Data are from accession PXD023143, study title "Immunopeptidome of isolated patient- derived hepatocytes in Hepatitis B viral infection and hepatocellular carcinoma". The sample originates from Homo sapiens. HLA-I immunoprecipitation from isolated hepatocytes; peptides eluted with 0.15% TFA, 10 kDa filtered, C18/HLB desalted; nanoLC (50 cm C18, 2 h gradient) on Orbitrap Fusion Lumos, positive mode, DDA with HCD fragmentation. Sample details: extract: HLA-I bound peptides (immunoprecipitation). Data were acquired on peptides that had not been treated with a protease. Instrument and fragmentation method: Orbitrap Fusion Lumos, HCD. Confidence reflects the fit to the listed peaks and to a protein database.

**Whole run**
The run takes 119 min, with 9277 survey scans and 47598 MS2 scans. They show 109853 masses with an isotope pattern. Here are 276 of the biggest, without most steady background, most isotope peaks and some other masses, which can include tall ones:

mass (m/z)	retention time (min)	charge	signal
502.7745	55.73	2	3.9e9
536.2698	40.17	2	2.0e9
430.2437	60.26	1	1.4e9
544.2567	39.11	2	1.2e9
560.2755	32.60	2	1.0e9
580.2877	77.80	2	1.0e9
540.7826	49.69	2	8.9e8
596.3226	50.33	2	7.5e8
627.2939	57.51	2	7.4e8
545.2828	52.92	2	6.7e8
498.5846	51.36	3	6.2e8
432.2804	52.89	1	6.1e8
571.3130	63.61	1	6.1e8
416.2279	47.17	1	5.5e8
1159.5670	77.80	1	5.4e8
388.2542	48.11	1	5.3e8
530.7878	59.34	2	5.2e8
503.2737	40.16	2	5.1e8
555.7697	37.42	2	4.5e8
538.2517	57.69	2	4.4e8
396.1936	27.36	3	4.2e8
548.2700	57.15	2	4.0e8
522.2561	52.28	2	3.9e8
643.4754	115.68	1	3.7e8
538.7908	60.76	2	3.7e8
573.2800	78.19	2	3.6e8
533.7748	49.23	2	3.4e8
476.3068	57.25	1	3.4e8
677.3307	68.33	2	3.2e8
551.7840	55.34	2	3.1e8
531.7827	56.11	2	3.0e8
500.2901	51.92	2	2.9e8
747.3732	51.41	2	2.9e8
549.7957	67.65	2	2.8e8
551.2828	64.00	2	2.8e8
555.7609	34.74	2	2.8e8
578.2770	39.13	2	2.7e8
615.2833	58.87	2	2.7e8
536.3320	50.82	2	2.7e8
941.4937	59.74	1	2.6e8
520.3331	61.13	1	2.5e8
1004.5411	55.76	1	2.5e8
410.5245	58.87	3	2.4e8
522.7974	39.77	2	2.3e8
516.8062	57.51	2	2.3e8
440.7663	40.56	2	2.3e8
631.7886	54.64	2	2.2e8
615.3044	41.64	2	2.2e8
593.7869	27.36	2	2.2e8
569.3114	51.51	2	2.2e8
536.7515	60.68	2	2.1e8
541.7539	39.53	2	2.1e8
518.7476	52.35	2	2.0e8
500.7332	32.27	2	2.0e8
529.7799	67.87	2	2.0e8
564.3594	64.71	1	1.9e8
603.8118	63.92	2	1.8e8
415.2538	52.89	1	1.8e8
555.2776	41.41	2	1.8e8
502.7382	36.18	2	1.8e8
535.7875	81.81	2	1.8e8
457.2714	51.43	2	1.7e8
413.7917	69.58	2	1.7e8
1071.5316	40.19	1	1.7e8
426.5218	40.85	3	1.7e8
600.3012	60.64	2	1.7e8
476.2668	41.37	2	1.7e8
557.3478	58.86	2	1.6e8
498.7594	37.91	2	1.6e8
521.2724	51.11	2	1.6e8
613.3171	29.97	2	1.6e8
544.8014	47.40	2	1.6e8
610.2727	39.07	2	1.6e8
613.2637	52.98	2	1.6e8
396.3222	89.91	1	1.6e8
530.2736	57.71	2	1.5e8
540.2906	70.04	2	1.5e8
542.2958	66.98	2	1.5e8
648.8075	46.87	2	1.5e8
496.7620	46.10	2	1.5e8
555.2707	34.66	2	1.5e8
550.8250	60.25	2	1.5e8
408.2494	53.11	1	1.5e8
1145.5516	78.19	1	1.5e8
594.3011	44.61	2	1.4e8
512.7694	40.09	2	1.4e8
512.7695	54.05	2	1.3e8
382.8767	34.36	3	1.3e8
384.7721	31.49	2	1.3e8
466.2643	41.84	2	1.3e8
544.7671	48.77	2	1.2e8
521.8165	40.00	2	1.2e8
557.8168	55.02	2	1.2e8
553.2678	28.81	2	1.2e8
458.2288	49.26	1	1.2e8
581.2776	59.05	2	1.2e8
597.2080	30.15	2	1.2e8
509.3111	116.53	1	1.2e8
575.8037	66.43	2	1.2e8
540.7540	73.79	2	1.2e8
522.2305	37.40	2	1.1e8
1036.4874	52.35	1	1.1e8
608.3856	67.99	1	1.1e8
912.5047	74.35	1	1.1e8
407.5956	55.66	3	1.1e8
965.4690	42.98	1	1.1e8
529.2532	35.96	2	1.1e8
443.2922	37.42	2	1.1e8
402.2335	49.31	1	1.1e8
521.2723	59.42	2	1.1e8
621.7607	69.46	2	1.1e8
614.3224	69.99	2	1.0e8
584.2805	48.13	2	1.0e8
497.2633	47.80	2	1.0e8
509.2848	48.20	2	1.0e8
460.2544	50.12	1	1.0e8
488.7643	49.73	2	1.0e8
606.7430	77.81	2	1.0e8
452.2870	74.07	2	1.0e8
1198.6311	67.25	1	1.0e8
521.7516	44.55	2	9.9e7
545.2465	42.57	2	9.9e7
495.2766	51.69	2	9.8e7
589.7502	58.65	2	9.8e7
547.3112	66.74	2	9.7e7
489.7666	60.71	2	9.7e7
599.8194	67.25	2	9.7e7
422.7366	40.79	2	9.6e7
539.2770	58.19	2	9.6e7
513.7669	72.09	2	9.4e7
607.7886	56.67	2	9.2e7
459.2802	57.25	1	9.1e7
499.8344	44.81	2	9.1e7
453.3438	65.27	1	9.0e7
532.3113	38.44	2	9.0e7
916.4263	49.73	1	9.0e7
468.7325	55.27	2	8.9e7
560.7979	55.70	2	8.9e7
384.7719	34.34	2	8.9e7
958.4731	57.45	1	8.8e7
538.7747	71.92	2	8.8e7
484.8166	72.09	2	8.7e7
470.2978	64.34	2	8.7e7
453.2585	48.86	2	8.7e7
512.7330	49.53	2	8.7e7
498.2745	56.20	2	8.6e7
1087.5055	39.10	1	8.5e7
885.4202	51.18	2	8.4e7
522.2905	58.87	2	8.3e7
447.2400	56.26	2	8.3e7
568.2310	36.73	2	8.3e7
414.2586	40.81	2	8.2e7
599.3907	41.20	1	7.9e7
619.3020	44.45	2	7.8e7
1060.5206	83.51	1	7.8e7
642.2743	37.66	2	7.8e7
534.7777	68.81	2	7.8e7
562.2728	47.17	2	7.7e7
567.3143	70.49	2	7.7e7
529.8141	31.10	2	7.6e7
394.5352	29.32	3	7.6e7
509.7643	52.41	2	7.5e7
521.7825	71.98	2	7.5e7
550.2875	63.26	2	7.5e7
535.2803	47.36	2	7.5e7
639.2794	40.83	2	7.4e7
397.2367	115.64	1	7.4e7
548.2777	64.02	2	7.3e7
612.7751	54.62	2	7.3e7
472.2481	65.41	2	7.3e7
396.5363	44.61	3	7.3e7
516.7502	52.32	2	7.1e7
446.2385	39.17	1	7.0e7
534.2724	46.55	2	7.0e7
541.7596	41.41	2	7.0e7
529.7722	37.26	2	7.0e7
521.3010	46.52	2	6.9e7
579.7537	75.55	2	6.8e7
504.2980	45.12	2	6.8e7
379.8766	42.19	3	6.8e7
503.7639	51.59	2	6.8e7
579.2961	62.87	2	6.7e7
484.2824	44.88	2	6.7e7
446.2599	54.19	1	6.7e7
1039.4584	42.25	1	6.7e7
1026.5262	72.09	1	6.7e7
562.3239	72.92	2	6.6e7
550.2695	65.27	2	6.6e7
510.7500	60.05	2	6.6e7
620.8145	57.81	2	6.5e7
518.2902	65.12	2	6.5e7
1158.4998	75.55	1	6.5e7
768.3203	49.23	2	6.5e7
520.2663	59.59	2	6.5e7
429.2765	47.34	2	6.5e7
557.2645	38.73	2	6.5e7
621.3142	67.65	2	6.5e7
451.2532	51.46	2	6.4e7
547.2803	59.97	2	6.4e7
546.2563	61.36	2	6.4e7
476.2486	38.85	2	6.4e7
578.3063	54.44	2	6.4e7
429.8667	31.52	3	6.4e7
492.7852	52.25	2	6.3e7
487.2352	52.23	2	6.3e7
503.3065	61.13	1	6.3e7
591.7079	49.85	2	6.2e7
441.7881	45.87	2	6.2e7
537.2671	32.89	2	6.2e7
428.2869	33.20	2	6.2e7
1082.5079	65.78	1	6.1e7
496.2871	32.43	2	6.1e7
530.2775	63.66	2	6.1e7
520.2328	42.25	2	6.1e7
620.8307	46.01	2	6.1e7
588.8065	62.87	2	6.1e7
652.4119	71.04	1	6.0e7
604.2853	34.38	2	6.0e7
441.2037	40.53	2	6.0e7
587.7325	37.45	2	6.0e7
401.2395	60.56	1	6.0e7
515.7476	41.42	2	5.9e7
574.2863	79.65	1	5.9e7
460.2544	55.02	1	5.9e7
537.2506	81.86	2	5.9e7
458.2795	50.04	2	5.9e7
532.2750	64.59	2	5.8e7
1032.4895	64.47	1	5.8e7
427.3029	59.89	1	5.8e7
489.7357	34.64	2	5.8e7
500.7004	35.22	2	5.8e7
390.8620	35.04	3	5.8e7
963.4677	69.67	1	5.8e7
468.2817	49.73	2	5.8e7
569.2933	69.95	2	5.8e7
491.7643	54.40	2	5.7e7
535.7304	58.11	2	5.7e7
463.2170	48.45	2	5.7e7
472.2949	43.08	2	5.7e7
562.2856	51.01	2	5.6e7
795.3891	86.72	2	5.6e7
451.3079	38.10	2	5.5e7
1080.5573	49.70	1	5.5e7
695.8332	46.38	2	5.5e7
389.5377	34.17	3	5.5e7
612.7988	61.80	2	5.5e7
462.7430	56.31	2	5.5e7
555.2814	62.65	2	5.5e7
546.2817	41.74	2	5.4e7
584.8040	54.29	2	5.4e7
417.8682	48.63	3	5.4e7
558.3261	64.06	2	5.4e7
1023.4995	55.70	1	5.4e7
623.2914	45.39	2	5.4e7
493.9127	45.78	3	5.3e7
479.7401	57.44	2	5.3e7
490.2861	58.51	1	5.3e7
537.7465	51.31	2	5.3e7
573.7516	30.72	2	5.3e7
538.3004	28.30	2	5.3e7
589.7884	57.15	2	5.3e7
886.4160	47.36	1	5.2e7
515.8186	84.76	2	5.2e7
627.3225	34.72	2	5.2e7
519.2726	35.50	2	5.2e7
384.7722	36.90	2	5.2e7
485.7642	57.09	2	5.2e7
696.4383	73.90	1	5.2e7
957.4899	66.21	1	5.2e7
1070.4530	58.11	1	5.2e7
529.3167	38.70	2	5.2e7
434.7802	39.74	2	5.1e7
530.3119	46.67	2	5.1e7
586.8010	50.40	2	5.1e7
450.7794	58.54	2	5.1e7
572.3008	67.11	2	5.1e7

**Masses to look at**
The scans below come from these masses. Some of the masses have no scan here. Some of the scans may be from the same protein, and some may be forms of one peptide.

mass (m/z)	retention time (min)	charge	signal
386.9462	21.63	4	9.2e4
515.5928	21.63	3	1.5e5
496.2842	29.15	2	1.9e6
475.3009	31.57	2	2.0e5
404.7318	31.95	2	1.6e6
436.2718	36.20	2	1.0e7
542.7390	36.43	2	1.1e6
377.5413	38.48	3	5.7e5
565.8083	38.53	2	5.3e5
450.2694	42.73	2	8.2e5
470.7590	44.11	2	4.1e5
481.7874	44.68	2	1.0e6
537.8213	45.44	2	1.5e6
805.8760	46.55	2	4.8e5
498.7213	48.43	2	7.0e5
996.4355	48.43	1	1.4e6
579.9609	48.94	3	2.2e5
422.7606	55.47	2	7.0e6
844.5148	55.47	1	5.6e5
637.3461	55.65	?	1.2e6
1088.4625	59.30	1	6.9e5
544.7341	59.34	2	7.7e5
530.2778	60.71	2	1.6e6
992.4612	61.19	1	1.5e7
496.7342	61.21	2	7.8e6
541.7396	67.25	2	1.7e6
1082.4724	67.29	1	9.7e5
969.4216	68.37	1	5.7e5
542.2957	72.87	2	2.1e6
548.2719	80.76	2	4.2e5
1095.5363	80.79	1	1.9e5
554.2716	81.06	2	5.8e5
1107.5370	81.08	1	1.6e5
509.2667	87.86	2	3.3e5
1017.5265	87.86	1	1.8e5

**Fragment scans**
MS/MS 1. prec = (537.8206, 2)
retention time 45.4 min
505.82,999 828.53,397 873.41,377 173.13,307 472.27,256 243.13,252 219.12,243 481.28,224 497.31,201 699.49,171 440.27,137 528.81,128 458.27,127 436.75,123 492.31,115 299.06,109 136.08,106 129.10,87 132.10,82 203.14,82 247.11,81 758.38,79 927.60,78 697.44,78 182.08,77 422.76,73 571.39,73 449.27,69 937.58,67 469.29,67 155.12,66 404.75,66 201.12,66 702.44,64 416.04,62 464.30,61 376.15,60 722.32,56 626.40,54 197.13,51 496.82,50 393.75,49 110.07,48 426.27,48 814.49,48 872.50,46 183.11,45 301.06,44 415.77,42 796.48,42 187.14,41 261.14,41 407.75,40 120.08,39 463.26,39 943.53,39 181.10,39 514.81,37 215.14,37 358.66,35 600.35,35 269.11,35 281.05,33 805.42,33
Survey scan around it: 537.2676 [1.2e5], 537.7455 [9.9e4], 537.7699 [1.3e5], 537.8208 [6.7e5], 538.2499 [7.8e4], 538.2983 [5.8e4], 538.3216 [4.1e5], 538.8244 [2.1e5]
Likeliest peptide: M[Oxidation]VEKRVLAL
Confidence: 95%
Protein: Protein kinase C alpha type (PRKCA, P17252) (or a close relative)
Assignments: 505.82 [parent-CH4SO++] | 828.53 [y7] | 472.27 [b8++] | 219.12 [a2] | 699.49 [y6] | 528.81 [parent-H2O++] | 436.75 [b7++] | 132.10 [y1] | 203.14 [y2] | 247.11 [b2] | 927.60 [y8] | 571.39 [y5] | 464.30 [y8++] | 376.15 [b3] | 872.50 [b7] | 183.11 [b2-CH4SO] | 943.53 [b8]

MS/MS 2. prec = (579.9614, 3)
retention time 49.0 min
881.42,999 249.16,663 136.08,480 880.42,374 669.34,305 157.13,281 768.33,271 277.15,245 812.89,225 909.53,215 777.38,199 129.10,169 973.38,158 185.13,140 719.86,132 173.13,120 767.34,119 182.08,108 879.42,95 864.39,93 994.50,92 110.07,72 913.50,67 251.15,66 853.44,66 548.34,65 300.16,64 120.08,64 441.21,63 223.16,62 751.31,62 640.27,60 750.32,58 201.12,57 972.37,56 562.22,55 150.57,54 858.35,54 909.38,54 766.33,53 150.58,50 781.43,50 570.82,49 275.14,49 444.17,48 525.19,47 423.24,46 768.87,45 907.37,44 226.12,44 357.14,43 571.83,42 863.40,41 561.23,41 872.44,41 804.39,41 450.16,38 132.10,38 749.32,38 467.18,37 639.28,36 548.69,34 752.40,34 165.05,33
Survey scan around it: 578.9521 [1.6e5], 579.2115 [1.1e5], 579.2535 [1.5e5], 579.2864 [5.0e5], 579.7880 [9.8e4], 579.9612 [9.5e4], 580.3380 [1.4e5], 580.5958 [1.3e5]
Likeliest peptide: IADTPSGDKTSLETRF
Confidence: 90%
Protein: Annexin A6 (ANXA6, P08133)
Assignments: 669.34 [y12++] | 157.13 [a2] | 812.89 [y15++] | 777.38 [y14++] | 185.13 [b2] | 719.86 [y13++] | 853.44 [y7] | 300.16 [b3] | 120.08 [imm(F)] | 423.24 [y3] | 357.14 [PSGD internal] | 752.40 [y6]

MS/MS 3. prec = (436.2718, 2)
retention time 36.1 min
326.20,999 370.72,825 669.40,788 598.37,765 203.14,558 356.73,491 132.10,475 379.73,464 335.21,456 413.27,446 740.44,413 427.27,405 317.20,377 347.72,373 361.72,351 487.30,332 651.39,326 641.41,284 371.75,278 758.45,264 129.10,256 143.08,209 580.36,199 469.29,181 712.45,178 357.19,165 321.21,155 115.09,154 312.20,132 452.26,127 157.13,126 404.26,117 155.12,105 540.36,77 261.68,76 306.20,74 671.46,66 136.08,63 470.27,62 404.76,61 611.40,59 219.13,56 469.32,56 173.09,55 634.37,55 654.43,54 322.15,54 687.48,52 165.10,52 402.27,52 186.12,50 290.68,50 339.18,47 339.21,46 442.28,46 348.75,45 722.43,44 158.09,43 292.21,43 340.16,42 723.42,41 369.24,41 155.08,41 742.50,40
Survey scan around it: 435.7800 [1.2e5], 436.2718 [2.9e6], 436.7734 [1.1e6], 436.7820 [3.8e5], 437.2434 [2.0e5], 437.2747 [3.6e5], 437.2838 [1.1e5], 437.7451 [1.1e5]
Likeliest peptide: EARLKAAL
Confidence: 50%
Other possibilities: EARLKAAI, probability 50%
The I/L forms fit the peaks equally well.
Protein: Cyclic AMP-dependent transcription factor ATF-6 alpha (ATF6, P18850) (or a close relative)
Assignments (first sequence): 326.20 [b6-H2O++] | 370.72 [b7++] | 669.40 [b6] | 598.37 [b5] | 203.14 [y2] | 132.10 [y1] | 335.21 [b6++] | 740.44 [b7] | 427.27 [parent-H2O++] | 361.72 [b7-H2O++] | 651.39 [b6-H2O] | 641.41 [a6] | 371.75 [y7++] | 143.08 [AA internal] | 580.36 [b5-H2O] | 712.45 [a7] | 357.19 [b3] | 115.09 [AA-CO internal] | 452.26 [b4-H2O] | 671.46 [y6] | 469.32 [ARLK internal] | 173.09 [a2] | 654.43 [y6-NH3] | 402.27 [y4] | 290.68 [b5-H2O++] | 339.18 [b3-H2O] | 722.43 [b7-H2O] | 340.16 [b3-NH3] | 742.50 [y7]

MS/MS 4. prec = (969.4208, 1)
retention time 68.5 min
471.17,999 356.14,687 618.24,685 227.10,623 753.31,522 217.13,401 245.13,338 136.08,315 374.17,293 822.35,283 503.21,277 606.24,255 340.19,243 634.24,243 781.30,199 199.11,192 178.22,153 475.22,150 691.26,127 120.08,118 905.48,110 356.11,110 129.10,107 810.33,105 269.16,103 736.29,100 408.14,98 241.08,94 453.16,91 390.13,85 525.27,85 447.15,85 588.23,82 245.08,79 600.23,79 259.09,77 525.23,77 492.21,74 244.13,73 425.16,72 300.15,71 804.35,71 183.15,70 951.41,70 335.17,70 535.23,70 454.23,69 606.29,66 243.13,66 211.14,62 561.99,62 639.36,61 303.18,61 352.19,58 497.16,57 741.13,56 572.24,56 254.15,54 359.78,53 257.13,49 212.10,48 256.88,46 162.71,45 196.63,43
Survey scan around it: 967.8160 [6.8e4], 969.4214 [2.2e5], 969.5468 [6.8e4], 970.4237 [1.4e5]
Likeliest peptide: FPEEDYGL
Confidence: 99%
Protein: Tubulin-folding cofactor B (TBCB, Q99426)
Assignments: 471.17 [PEED internal] | 356.14 [PEE internal] | 618.24 [b5] | 753.31 [a6] | 217.13 [a2] | 245.13 [b2] | 136.08 [imm(Y)] | 374.17 [b3] | 822.35 [y7] | 503.21 [b4] | 634.24 [PEEDY internal] | 781.30 [b6] | 475.22 [a4] | 691.26 [PEEDYG internal] | 120.08 [imm(F)] | 408.14 [EDY internal] | 390.13 [EDY-H2O internal] | 600.23 [b5-H2O] | 951.41 [parent-H2O] | 352.19 [y3]

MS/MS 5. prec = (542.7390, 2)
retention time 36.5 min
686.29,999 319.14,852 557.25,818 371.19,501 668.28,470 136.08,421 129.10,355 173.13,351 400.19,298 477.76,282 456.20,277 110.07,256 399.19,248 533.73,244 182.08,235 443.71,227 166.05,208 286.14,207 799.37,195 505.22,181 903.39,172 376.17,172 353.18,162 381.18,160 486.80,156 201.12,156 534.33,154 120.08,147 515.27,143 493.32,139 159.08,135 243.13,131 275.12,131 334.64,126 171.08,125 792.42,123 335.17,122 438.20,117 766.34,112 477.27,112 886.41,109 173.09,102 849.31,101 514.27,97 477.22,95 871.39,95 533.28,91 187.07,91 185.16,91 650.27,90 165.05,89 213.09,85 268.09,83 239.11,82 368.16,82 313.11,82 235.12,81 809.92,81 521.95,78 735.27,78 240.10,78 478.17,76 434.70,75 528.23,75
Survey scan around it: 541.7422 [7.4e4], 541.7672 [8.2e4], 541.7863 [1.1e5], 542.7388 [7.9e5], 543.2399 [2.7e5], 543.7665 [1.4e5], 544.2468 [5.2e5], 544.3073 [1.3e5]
Likeliest peptide: [Gln->pyro-Glu]-QSSLETHHY
Confidence: 99%
Protein: Transmembrane protein 106C (TMEM106C, Q9BVX2)
Assignments: 686.29 [y5] | 319.14 [y2] | 557.25 [y4] | 371.19 [a4] | 668.28 [y5-H2O] | 136.08 [imm(Y)] | 173.13 [SL-CO internal] | 400.19 [y6++] | 456.20 [y3] | 110.07 [imm(H)] | 399.19 [b4] | 533.73 [parent-H2O++] | 182.08 [y1] | 443.71 [y7++] | 799.37 [y6] | 505.22 [ETHH internal] | 903.39 [b8] | 376.17 [THH internal] | 381.18 [b4-H2O] | 201.12 [SL internal] | 243.13 [LE internal] | 275.12 [HH internal] | 334.64 [y5-H2O++] | 171.08 [a2] | 766.34 [b7] | 886.41 [y7] | 268.09 [b3-H2O] | 239.11 [TH internal] | 368.16 [ETH internal] | 434.70 [y7-H2O++] | 528.23 [b5]

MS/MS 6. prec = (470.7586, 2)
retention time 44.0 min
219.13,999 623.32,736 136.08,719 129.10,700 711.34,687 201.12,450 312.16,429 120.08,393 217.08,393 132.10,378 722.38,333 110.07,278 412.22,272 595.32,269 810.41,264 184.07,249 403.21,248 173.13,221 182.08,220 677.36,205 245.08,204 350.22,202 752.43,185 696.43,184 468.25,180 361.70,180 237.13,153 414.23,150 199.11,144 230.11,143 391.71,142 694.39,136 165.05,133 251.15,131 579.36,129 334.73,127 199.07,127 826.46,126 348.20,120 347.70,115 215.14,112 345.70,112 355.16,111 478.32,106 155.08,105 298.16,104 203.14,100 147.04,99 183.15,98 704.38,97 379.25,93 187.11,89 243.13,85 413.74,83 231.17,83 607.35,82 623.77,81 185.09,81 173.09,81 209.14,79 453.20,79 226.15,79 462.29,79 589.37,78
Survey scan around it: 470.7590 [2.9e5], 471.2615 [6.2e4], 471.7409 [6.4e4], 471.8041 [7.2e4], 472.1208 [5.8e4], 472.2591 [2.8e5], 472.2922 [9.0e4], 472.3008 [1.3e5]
Likeliest peptide: DEKLHVTV
Confidence: 70%
Protein: Protein kinase C alpha type (PRKCA, P17252), if the peptide is right
Assignments: 219.13 [y2] | 623.32 [b5] | 201.12 [y2-H2O] | 312.16 [b5++] | 217.08 [a2] | 722.38 [b6] | 110.07 [imm(H)] | 412.22 [b7++] | 595.32 [a5] | 403.21 [b7-H2O++] | 245.08 [b2] | 350.22 [LHV internal] | 468.25 [b4-H2O] | 361.70 [b6++] | 694.39 [a6] | 355.16 [b3-H2O] | 478.32 [KLHV internal] | 704.38 [b6-H2O] | 379.25 [KLH internal]

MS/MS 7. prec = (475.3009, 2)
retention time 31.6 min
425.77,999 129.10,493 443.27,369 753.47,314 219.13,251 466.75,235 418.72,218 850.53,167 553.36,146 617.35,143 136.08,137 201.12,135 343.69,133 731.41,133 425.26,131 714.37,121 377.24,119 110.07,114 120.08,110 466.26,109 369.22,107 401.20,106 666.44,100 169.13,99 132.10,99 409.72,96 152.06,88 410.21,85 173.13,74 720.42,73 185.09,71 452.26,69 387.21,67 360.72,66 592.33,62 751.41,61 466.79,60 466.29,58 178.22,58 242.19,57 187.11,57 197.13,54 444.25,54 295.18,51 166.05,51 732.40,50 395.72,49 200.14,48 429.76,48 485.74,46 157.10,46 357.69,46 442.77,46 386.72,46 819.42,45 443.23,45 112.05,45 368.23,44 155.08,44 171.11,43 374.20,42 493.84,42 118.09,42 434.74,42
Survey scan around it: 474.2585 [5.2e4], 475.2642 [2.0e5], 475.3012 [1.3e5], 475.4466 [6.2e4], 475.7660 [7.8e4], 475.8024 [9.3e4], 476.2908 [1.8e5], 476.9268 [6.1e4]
Likeliest peptide: VPSLKHRL
Confidence: 90%
Other possibilities: VPSIKRLH, probability 5%
More than one peptide fits the precursor and some of the fragments.
Protein: Aladin (AAAS, Q9NRG9)
Assignments (first sequence): 425.77 [y7++] | 753.47 [y6] | 850.53 [y7] | 553.36 [y4] | 425.26 [y3] | 377.24 [y6++] | 110.07 [imm(H)] | 666.44 [y5] | 169.13 [a2] | 132.10 [y1] | 466.79 [parent-NH3++] | 466.29 [parent-H2O++] | 197.13 [b2] | 368.23 [y6-H2O++]

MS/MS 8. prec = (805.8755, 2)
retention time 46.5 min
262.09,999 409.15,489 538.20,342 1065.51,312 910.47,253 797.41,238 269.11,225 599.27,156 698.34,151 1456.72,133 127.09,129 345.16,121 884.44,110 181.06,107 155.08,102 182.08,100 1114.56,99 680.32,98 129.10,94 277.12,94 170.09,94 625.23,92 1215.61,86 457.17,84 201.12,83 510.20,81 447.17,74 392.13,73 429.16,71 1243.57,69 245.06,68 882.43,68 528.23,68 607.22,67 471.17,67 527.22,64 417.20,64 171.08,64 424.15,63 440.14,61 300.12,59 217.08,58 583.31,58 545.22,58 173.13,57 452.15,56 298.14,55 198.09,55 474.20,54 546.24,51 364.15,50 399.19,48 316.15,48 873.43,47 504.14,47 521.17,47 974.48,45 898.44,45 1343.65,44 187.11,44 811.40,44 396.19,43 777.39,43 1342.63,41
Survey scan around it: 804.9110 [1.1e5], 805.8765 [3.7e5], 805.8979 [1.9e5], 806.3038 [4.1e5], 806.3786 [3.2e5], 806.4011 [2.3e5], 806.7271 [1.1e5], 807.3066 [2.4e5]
Likeliest peptide: VTDTEPEDEKVVSY
Confidence: 99%
Protein: Phosphoinositide 3-kinase adapter protein 1 (PIK3AP1, Q6ZUJ8)
Assignments: 1065.51 [y9] | 269.11 [y2] | 182.08 [y1] | 201.12 [b2] | 1243.57 [b11] | 528.23 [b5-H2O] | 417.20 [b4] | 173.13 [a2] | 298.14 [b3-H2O] | 546.24 [b5] | 399.19 [b4-H2O] | 316.15 [b3] | 1343.65 [b12 13C] | 1342.63 [b12]

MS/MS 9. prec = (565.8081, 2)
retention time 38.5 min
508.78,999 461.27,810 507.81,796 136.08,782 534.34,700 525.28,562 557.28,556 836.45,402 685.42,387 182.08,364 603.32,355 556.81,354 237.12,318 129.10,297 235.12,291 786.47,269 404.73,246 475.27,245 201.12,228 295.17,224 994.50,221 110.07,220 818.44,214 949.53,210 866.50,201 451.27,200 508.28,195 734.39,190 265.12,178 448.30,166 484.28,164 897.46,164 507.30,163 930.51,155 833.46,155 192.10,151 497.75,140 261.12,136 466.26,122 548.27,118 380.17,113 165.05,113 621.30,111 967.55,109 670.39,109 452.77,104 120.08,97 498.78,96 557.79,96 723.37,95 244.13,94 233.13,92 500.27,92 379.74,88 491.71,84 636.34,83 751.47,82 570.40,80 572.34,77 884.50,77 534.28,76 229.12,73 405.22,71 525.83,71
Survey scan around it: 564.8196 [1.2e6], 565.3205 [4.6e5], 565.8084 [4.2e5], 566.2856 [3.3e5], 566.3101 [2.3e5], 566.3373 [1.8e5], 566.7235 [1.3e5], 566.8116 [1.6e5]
Likeliest peptide: YTDKKSIIY
Confidence: 99%
Protein: Signal-transducing adaptor protein 1 (STAP1, Q9ULZ2)
Assignments: 136.08 [imm(Y)] | 836.45 [b7] | 182.08 [y1] | 556.81 [parent-H2O++] | 237.12 [a2] | 475.27 [b8++] | 295.17 [y2] | 818.44 [b7-H2O] | 949.53 [b8] | 866.50 [y7] | 265.12 [b2] | 484.28 [y8++] | 466.26 [b8-H2O++] | 967.55 [y8] | 723.37 [b6] | 636.34 [b5] | 751.47 [y6]
Another precursor seems to contribute: HPYILADRM[Oxidation] (2+, m/z 566.28): 235.12 [b2] | 621.30 [y5] | 734.39 [y6] | 897.46 [y7] | 994.50 [y8]

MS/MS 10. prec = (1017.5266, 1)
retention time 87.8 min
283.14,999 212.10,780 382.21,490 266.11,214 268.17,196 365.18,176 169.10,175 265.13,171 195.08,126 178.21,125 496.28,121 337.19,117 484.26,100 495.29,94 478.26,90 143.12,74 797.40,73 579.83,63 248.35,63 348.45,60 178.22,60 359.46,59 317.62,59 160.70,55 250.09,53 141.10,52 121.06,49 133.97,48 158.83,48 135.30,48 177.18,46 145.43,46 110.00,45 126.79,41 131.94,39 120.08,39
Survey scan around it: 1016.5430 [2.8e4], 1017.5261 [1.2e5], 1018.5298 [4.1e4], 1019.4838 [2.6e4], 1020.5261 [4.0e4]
Likeliest peptide: NPAVIDFEL
Confidence: 98%
Protein: Complement component C6 (C6, P13671)
Assignments: 283.14 [b3] | 212.10 [b2] | 382.21 [b4] | 268.17 [PAV internal] | 365.18 [b4-NH3] | 169.10 [PA internal] | 496.28 [PAVID internal] | 495.29 [b5] | 478.26 [b5-NH3] | 141.10 [PA-CO internal] | 120.08 [imm(F)]

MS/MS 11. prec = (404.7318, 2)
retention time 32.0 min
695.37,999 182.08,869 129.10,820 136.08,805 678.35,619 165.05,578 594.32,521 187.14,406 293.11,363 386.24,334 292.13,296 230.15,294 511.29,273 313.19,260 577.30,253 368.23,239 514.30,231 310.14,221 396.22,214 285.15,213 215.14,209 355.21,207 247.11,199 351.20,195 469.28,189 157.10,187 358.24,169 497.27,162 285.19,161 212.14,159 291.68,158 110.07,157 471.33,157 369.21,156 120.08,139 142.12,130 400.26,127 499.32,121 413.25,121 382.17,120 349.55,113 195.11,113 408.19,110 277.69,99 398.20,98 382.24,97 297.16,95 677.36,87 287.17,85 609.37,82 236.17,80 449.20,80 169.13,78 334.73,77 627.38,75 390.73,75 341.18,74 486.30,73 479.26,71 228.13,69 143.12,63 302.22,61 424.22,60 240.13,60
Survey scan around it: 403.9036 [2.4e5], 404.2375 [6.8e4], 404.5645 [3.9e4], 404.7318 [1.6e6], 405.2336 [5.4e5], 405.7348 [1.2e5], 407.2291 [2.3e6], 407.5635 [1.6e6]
Likeliest peptide: unassigned

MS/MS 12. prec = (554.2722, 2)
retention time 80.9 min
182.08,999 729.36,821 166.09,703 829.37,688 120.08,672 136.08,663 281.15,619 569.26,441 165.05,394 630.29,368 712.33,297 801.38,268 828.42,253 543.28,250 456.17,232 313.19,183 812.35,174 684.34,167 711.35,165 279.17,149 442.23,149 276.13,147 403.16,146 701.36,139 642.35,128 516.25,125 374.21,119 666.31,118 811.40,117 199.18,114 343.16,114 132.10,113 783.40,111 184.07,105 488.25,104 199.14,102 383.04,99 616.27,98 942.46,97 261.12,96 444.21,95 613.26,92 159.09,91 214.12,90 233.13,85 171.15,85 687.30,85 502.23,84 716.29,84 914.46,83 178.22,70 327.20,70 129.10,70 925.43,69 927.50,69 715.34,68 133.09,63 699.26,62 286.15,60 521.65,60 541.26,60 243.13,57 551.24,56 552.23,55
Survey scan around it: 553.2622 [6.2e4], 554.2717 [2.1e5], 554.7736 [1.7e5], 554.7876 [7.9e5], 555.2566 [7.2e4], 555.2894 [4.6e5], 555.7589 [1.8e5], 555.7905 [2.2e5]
Likeliest peptide: LPDNEPYIF
Confidence: 98%
Protein: Phosphoinositide 3-kinase adapter protein 1 (PIK3AP1, Q6ZUJ8)
Assignments: 166.09 [y1] | 829.37 [b7] | 120.08 [imm(F)] | 136.08 [imm(Y)] | 569.26 [b5] | 801.38 [a7] | 456.17 [PDNE internal] | 812.35 [b7-NH3] | 279.17 [y2] | 442.23 [y3] | 374.21 [PYI internal] | 666.31 [b6] | 942.46 [b8] | 716.29 [PDNEPY internal] | 914.46 [a8] | 925.43 [b8-NH3] | 541.26 [a5] | 551.24 [b5-H2O] | 552.23 [b5-NH3]

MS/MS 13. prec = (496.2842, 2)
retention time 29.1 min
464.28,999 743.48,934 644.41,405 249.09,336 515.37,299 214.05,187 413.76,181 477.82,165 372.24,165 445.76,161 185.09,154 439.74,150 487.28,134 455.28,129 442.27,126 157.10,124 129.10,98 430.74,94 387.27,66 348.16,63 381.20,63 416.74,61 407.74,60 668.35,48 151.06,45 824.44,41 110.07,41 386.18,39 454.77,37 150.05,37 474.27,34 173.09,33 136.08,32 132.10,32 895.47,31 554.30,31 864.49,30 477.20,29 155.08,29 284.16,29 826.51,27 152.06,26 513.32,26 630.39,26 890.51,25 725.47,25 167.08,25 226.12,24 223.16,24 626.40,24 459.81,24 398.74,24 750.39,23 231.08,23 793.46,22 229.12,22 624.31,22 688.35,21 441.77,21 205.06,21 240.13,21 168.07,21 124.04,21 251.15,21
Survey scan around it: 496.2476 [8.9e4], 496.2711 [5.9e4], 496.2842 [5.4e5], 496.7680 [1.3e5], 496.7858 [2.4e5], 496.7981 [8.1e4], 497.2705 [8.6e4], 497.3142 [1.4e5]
Likeliest peptide: TM[Oxidation]VEKRVL
Confidence: 99%
Protein: Protein kinase C alpha type (PRKCA, P17252) (or a close relative)
Assignments: 464.28 [parent-CH4SO++] | 743.48 [y6] | 644.41 [y5] | 249.09 [b2] | 515.37 [y4] | 413.76 [y7-CH4SO++] | 372.24 [y6++] | 445.76 [y7++] | 185.09 [b2-CH4SO] | 487.28 [parent-H2O++] | 430.74 [b7++] | 387.27 [y3] | 348.16 [b3] | 381.20 [b6++] | 132.10 [y1] | 477.20 [b4] | 284.16 [b3-CH4SO] | 826.51 [y7-CH4SO] | 513.32 [VEKR internal] | 890.51 [y7] | 725.47 [y6-H2O] | 626.40 [y5-H2O] | 231.08 [b2-H2O] | 229.12 [VE internal]

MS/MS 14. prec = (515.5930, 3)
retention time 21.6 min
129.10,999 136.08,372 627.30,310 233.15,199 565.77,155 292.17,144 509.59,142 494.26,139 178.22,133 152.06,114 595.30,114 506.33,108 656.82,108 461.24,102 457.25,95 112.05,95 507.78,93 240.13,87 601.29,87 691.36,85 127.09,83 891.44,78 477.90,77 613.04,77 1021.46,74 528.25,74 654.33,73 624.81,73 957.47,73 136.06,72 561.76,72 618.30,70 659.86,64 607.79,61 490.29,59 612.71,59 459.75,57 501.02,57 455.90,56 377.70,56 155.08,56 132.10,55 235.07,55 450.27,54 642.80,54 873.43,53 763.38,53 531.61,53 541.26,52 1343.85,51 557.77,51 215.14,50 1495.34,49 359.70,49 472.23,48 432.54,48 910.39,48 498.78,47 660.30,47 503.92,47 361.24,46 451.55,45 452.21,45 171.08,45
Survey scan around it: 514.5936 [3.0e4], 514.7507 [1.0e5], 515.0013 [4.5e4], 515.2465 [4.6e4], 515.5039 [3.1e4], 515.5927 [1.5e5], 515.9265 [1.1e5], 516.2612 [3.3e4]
Likeliest peptide: YKSM[Oxidation]KGAGTDEKTL
Confidence: 99%
Protein: Annexin A6 (ANXA6, P08133)
Assignments: 136.08 [imm(Y)] | 627.30 [y12++] | 233.15 [y2] | 292.17 [b2] | 509.59 [parent-H2O+++] | 494.26 [parent-CH4SO+++] | 595.30 [y12-CH4SO++] | 656.82 [b12++] | 461.24 [y13+++] | 691.36 [y13++] | 891.44 [y9] | 528.25 [b10++] | 654.33 [b5] | 618.30 [y12-H2O++] | 490.29 [y4] | 132.10 [y1] | 873.43 [y9-H2O] | 763.38 [y7] | 215.14 [y2-H2O] | 361.24 [y3]

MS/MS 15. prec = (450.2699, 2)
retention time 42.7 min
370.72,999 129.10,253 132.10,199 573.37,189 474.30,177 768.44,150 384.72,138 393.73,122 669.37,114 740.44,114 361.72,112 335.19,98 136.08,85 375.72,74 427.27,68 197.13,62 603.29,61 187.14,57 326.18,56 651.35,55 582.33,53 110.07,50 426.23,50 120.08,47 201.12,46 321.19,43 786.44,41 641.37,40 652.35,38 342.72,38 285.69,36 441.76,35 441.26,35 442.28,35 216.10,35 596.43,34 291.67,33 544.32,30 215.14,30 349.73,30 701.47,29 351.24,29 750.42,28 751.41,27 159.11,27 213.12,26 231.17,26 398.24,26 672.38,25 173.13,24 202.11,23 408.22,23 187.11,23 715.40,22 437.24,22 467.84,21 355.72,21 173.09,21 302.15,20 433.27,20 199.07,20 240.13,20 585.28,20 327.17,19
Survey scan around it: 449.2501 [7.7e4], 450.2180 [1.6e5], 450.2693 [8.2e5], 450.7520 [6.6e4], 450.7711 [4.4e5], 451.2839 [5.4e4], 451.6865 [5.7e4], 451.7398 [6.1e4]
Likeliest peptide: [Gln->pyro-Glu]-QSKVRSVL
Confidence: 99%
Protein: Complement component C6 (C6, P13671)
Assignments: 132.10 [y1] | 573.37 [y5] | 474.30 [y4] | 768.44 [b7] | 384.72 [b7++] | 669.37 [b6] | 740.44 [a7] | 335.19 [b6++] | 375.72 [b7-H2O++] | 326.18 [b6-H2O++] | 582.33 [b5] | 426.23 [b4] | 641.37 [a6] | 652.35 [b6-NH3] | 342.72 [y6-NH3++] | 441.76 [parent-H2O++ 13C] | 441.26 [parent-H2O++] | 442.28 [VRSV internal] | 291.67 [b5++] | 701.47 [y6] | 351.24 [y6++] | 750.42 [b7-H2O] | 751.41 [b7-NH3] | 231.17 [y2] | 398.24 [a4] | 408.22 [b4-H2O] | 199.07 [b2] | 327.17 [b3]

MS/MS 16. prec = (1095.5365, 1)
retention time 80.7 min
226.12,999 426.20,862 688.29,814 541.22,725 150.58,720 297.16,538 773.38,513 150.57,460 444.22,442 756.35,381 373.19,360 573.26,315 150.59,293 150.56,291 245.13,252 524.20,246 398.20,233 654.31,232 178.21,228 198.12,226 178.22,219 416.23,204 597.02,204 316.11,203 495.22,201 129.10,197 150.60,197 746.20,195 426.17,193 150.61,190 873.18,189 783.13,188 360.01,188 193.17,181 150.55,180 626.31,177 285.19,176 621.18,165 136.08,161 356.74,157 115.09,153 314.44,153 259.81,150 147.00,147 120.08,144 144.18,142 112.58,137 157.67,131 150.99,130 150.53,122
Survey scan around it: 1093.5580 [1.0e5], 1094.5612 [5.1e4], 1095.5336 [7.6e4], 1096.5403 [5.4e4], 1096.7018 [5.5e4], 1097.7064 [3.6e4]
Likeliest peptide: FPQAEDLYL
Confidence: 98%
Protein: Ceramide synthase 6 (CERS6, Q6ZMG9)
Assignments: 688.29 [b6] | 444.22 [b4] | 373.19 [b3] | 573.26 [b5] | 245.13 [b2] | 416.23 [a4] | 136.08 [imm(Y)] | 120.08 [imm(F)]

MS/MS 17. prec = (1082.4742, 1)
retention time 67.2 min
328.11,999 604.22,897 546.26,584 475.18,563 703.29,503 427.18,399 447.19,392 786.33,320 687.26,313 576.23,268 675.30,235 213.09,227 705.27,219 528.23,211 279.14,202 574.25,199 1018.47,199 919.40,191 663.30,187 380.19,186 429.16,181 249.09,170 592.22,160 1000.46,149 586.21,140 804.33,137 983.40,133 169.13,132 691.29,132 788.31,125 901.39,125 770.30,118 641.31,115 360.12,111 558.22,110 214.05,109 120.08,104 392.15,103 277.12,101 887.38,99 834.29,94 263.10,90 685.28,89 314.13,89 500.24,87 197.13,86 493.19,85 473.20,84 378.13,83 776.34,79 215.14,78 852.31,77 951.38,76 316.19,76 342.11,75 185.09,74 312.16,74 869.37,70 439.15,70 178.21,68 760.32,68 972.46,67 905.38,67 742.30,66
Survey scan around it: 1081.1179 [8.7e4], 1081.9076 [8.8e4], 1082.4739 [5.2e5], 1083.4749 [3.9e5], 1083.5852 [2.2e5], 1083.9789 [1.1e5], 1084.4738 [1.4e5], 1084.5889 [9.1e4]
Likeliest peptide: VPDDFETM[Oxidation]L
Confidence: 99%
Protein: Eukaryotic translation initiation factor 3 subunit F (EIF3F, O00303)
Assignments: 328.11 [PDD internal] | 604.22 [PDDFE internal] | 546.26 [a5] | 475.18 [PDDF internal] | 703.29 [b6] | 427.18 [b4] | 786.33 [b7-H2O] | 675.30 [a6] | 705.27 [PDDFET internal] | 279.14 [y2] | 574.25 [b5] | 1018.47 [parent-CH4SO] | 919.40 [y8-CH4SO] | 380.19 [y3] | 804.33 [b7] | 983.40 [y8] | 169.13 [a2] | 120.08 [imm(F)] | 392.15 [DFE internal] | 887.38 [b8-CH4SO] | 685.28 [b6-H2O] | 197.13 [b2] | 493.19 [DFET internal] | 378.13 [DDF internal] | 776.34 [a7] | 215.14 [y2-CH4SO] | 951.38 [b8] | 316.19 [y3-CH4SO] | 312.16 [b3]

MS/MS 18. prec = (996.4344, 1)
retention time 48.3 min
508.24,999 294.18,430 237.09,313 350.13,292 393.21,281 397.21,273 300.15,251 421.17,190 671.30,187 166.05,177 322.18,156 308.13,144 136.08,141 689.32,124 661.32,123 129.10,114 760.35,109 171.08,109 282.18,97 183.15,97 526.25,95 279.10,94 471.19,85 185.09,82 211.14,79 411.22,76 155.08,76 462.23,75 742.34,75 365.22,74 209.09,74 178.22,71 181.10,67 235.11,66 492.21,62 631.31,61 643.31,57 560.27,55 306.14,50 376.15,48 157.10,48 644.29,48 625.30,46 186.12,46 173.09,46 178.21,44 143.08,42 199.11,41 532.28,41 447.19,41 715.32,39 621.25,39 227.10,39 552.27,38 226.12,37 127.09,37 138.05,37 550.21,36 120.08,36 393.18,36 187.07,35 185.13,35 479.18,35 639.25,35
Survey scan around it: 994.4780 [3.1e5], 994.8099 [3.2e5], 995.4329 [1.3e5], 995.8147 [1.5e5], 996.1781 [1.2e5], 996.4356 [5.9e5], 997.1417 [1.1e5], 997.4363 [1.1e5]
Likeliest peptide: EPIADYAAM[Oxidation]
Confidence: 99%
Protein: Ubiquitin carboxyl-terminal hydrolase 48 (USP48, Q86UV5)
Assignments: 508.24 [b5-H2O] | 237.09 [y2] | 350.13 [ADY internal] | 393.21 [b4-H2O] | 397.21 [PIAD internal] | 300.15 [IAD internal] | 421.17 [ADYA internal] | 671.30 [b6-H2O] | 166.05 [y1] | 308.13 [y3] | 136.08 [imm(Y)] | 689.32 [b6] | 661.32 [a6] | 760.35 [b7] | 282.18 [PIA internal] | 183.15 [PI-CO internal] | 526.25 [b5] | 279.10 [DY internal] | 471.19 [y4] | 211.14 [PI internal] | 411.22 [b4] | 742.34 [b7-H2O] | 235.11 [YA internal] | 631.31 [PIADYA internal] | 560.27 [PIADY internal] | 306.14 [YAA internal] | 173.09 [y2-CH4SO] | 143.08 [AA internal] | 199.11 [a2] | 227.10 [b2] | 187.07 [AD internal] | 185.13 [IA internal] | 639.25 [y6-H2O]

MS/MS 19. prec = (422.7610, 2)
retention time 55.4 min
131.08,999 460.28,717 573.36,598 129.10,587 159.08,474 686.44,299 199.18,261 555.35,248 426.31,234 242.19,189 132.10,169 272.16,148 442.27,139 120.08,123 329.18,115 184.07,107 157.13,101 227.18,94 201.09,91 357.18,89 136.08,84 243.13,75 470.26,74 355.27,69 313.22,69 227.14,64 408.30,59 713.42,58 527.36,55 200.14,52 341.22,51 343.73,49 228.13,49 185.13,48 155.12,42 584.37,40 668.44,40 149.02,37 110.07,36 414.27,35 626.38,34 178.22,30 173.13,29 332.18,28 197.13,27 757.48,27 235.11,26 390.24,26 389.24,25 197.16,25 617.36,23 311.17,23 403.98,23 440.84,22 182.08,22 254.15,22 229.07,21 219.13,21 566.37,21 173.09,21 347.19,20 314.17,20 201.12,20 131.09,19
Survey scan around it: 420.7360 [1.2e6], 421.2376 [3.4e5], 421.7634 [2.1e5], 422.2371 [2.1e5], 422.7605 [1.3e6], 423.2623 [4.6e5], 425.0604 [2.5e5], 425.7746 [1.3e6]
Likeliest peptide: SALIKAEL
Confidence: 99%
Protein: Vacuolar protein sorting-associated protein 35 (VPS35, Q96QK1)
Assignments: 131.08 [a2] | 460.28 [y4] | 573.36 [y5] | 159.08 [b2] | 686.44 [y6] | 199.18 [LI-CO internal] | 555.35 [y5-H2O] | 426.31 [ALIK internal] | 242.19 [IK internal] | 132.10 [y1] | 272.16 [b3] | 442.27 [y4-H2O] | 329.18 [KAE internal] | 157.13 [AL-CO internal] | 227.18 [LI internal] | 201.09 [AE internal] | 243.13 [y2-H2O] | 355.27 [LIK internal] | 313.22 [IKA internal] | 713.42 [b7] | 200.14 [KA internal] | 343.73 [y6++] | 185.13 [AL internal] | 584.37 [b6] | 668.44 [y6-H2O] | 332.18 [y3] | 757.48 [y7] | 311.17 [KAE-H2O internal] | 254.15 [b3-H2O] | 566.37 [b6-H2O] | 173.09 [AE-CO internal] | 314.17 [y3-H2O]

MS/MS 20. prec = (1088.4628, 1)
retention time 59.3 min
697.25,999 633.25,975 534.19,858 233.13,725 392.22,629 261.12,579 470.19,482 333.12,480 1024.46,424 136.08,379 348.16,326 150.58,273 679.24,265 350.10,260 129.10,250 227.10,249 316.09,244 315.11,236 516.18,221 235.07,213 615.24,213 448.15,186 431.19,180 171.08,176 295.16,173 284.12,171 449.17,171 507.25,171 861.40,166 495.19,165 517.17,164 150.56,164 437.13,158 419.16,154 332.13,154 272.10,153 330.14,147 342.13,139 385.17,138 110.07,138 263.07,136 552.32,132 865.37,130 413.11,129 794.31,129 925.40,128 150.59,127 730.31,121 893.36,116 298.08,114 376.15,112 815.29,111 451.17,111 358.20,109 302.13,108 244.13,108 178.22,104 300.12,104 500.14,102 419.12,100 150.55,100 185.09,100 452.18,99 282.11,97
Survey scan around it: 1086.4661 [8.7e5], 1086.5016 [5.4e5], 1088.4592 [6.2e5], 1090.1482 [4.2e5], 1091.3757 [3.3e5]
Likeliest peptide: YPSM[Oxidation]SDPYL
Confidence: 99%
Protein: YTH domain-containing family protein 1 (YTHDF1, Q9BYJ9)
Assignments: 697.25 [b6] | 633.25 [b6-CH4SO] | 534.19 [PSM[Oxidation]SD internal] | 233.13 [a2] | 392.22 [y3] | 261.12 [b2] | 1024.46 [parent-CH4SO] | 136.08 [imm(Y)] | 348.16 [b3] | 679.24 [b6-H2O] | 350.10 [M[Oxidation]SD internal] | 431.19 [b4-CH4SO] | 295.16 [y2] | 507.25 [y4] | 861.40 [y8-CH4SO] | 495.19 [b4] | 437.13 [SM[Oxidation]SD internal] | 419.16 [PSM[Oxidation]S internal] | 332.13 [PSM[Oxidation] internal] | 794.31 [b7] | 925.40 [y8] | 730.31 [b7-CH4SO] | 376.15 [DPY internal] | 300.12 [SDP internal] | 282.11 [SDP-H2O internal]

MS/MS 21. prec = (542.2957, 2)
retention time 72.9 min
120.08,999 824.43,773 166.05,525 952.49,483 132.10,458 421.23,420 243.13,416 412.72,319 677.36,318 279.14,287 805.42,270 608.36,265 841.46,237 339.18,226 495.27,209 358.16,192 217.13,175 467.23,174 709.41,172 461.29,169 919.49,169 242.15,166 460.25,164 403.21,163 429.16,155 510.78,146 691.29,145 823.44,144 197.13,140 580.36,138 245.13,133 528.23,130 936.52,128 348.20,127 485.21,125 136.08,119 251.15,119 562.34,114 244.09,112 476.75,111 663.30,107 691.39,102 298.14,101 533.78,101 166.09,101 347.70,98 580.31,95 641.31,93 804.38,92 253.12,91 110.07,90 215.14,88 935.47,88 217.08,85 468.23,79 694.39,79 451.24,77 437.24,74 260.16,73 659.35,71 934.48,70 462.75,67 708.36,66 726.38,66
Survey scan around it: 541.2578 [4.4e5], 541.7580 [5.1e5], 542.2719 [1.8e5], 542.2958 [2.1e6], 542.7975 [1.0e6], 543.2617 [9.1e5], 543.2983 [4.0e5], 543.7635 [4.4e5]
Likeliest peptide: FPIHLTDQL
Confidence: 99%
Protein: DnaJ homolog subfamily C member 11 (DNAJC11, Q9NVH1)
Assignments: 120.08 [imm(F)] | 824.43 [b7] | 952.49 [b8] | 132.10 [y1] | 243.13 [y2-NH3] | 412.72 [b7++] | 677.36 [PIHLTD internal] | 608.36 [b5] | 495.27 [b4] | 358.16 [y3-NH3] | 217.13 [a2] | 467.23 [HLTD internal] | 709.41 [b6] | 461.29 [PIHL internal] | 919.49 [y8-NH3] | 242.15 [y2-H2O] | 460.25 [y8-NH3++] | 197.13 [LT-H2O internal] | 580.36 [a5] | 245.13 [b2] | 936.52 [y8] | 348.20 [PIH internal] | 251.15 [IH internal] | 562.34 [PIHLT internal] | 244.09 [DQ internal] | 476.75 [b8++] | 691.39 [b6-H2O] | 533.78 [parent-NH3++] | 110.07 [imm(H)] | 215.14 [LT internal] | 935.47 [b8-NH3] | 217.08 [TD internal] | 468.23 [b8-NH3++] | 260.16 [y2] | 934.48 [b8-H2O] | 708.36 [y6-H2O] | 726.38 [y6]

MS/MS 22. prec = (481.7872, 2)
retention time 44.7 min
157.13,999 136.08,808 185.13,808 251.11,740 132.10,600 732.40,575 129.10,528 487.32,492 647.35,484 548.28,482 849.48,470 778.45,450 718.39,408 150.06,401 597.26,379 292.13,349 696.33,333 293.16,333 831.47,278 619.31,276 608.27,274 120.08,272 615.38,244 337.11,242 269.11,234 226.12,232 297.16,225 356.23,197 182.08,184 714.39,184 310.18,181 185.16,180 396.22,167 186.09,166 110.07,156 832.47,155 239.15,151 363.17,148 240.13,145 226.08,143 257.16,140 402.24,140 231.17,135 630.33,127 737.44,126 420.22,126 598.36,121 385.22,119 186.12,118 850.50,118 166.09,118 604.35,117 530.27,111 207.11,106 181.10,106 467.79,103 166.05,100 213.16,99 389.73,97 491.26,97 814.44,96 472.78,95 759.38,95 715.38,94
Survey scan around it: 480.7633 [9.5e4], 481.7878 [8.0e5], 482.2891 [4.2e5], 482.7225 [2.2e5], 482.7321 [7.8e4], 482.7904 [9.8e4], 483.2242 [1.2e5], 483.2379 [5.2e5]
Likeliest peptide: IAYQKQVI
Confidence: 99%
Protein: Ubiquitin carboxyl-terminal hydrolase 48 (USP48, Q86UV5)
Assignments: 157.13 [a2] | 136.08 [imm(Y)] | 185.13 [b2] | 132.10 [y1] | 732.40 [b6] | 487.32 [y4] | 548.28 [YQKQ internal] | 849.48 [y7] | 778.45 [y6] | 292.13 [YQ internal] | 831.47 [b7] | 615.38 [y5] | 356.23 [KQV internal] | 714.39 [b6-H2O] | 363.17 [AYQ internal] | 257.16 [QK internal] | 231.17 [y2] | 420.22 [YQK internal] | 598.36 [y5-NH3] | 385.22 [QKQ internal] | 604.35 [b5] | 213.16 [y2-H2O] | 389.73 [y6++] | 491.26 [AYQK internal] | 814.44 [b7-NH3] | 472.78 [parent-H2O++] | 715.38 [b6-NH3]

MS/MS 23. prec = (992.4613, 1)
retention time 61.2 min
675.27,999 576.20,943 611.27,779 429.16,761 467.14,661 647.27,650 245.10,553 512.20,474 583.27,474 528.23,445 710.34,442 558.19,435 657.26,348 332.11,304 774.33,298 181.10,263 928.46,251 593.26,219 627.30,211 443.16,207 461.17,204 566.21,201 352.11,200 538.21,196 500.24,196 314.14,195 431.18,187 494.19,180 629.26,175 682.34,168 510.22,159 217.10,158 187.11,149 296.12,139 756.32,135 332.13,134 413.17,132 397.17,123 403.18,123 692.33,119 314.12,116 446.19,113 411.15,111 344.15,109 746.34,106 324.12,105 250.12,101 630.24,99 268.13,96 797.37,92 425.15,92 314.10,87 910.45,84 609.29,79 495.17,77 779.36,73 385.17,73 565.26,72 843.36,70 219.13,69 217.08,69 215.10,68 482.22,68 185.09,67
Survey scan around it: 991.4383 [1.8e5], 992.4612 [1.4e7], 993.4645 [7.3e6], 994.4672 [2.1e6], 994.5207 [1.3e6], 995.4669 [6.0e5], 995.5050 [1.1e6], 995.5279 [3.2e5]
Likeliest peptide: M[Oxidation]PSEDVVSL
Confidence: 99%
Protein: Vacuolar protein sorting-associated protein 35 (VPS35, Q96QK1)
Assignments: 675.27 [b6] | 576.20 [b5] | 611.27 [b6-CH4SO] | 429.16 [PSED internal] | 647.27 [a6] | 245.10 [b2] | 512.20 [b5-CH4SO] | 528.23 [PSEDV internal] | 710.34 [b7-CH4SO] | 558.19 [b5-H2O] | 657.26 [b6-H2O] | 332.11 [SED internal] | 774.33 [b7] | 181.10 [b2-CH4SO] | 928.46 [parent-CH4SO] | 627.30 [PSEDVV internal] | 443.16 [b4-H2O] | 461.17 [b4] | 314.14 [PSE internal] | 431.18 [SEDV internal] | 217.10 [a2] | 296.12 [PSE-H2O internal] | 756.32 [b7-H2O] | 332.13 [b3] | 397.17 [b4-CH4SO] | 344.15 [EDV internal] | 746.34 [a7] | 268.13 [b3-CH4SO] | 797.37 [b8-CH4SO] | 314.10 [SED-H2O internal] | 843.36 [b8-H2O] | 219.13 [y2]

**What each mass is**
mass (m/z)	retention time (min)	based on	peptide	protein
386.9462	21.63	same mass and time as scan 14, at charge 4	YKSM[Oxidation]KGAGTDEKTL	ANXA6
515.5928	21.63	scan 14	YKSM[Oxidation]KGAGTDEKTL	ANXA6
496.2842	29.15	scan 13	TM[Oxidation]VEKRVL	PRKCA (or a close relative)
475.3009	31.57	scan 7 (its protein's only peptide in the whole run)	VPSLKHRL	AAAS (rests on one peptide)
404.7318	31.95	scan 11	no label	-
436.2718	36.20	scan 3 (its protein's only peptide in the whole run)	EARLKAAL (I or L uncertain)	ATF6 (or a close relative) (rests on one peptide)
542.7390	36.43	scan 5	[Gln->pyro-Glu]-QSSLETHHY	TMEM106C
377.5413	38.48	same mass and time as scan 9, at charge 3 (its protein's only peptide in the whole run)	YTDKKSIIY	STAP1 (rests on one peptide)
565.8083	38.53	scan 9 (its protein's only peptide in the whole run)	YTDKKSIIY	STAP1 (rests on one peptide)
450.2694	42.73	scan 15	[Gln->pyro-Glu]-QSKVRSVL	C6
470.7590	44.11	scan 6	DEKLHVTV (uncertain)	PRKCA, if the peptide is right
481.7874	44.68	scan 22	IAYQKQVI	USP48
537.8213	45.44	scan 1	M[Oxidation]VEKRVLAL	PRKCA (or a close relative)
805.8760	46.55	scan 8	VTDTEPEDEKVVSY	PIK3AP1
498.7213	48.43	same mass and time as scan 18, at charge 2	EPIADYAAM[Oxidation]	USP48
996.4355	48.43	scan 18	EPIADYAAM[Oxidation]	USP48
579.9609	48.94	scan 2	IADTPSGDKTSLETRF	ANXA6
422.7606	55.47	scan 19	SALIKAEL	VPS35
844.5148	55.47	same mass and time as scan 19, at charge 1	SALIKAEL	VPS35
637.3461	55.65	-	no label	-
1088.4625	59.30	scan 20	YPSM[Oxidation]SDPYL	YTHDF1
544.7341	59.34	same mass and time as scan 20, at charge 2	YPSM[Oxidation]SDPYL	YTHDF1
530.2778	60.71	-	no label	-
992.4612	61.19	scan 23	M[Oxidation]PSEDVVSL	VPS35
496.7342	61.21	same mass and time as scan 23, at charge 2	M[Oxidation]PSEDVVSL	VPS35
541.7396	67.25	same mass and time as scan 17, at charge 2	VPDDFETM[Oxidation]L	EIF3F
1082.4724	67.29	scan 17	VPDDFETM[Oxidation]L	EIF3F
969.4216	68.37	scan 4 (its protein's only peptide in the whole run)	FPEEDYGL	TBCB (rests on one peptide)
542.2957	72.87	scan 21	FPIHLTDQL	DNAJC11
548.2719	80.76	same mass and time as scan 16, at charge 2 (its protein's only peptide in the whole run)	FPQAEDLYL	CERS6 (rests on one peptide)
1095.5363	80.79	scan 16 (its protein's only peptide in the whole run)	FPQAEDLYL	CERS6 (rests on one peptide)
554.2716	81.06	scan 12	LPDNEPYIF	PIK3AP1
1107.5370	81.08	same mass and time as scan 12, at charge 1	LPDNEPYIF	PIK3AP1
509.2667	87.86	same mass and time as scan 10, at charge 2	NPAVIDFEL	C6
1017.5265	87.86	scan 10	NPAVIDFEL	C6

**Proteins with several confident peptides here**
- Scans 1 and 13: 2 peptides of Protein kinase C alpha type (PRKCA, P17252). These scans cover residues 384-393 of its 672 residues. Each could also come from a close relative. Scan 6 may belong here too.
- Scans 2 and 14: 2 peptides of Annexin A6 (ANXA6, P08133). These scans cover residues 532-547 and 609-622 of its 673 residues.
- Scans 8 and 12: 2 peptides of Phosphoinositide 3-kinase adapter protein 1 (PIK3AP1, Q6ZUJ8). These scans cover residues 150-163 and 547-555 of its 805 residues.
- Scans 10 and 15: 2 peptides of Complement component C6 (C6, P13671). These scans cover residues 100-107 and 479-487 of its 934 residues.
- Scans 18 and 22: 2 peptides of Ubiquitin carboxyl-terminal hydrolase 48 (USP48, Q86UV5). These scans cover residues 925-932 and 1006-1014 of its 1035 residues.
- Scans 19 and 23: 2 peptides of Vacuolar protein sorting-associated protein 35 (VPS35, Q96QK1). These scans cover residues 342-350 and 569-576 of its 796 residues.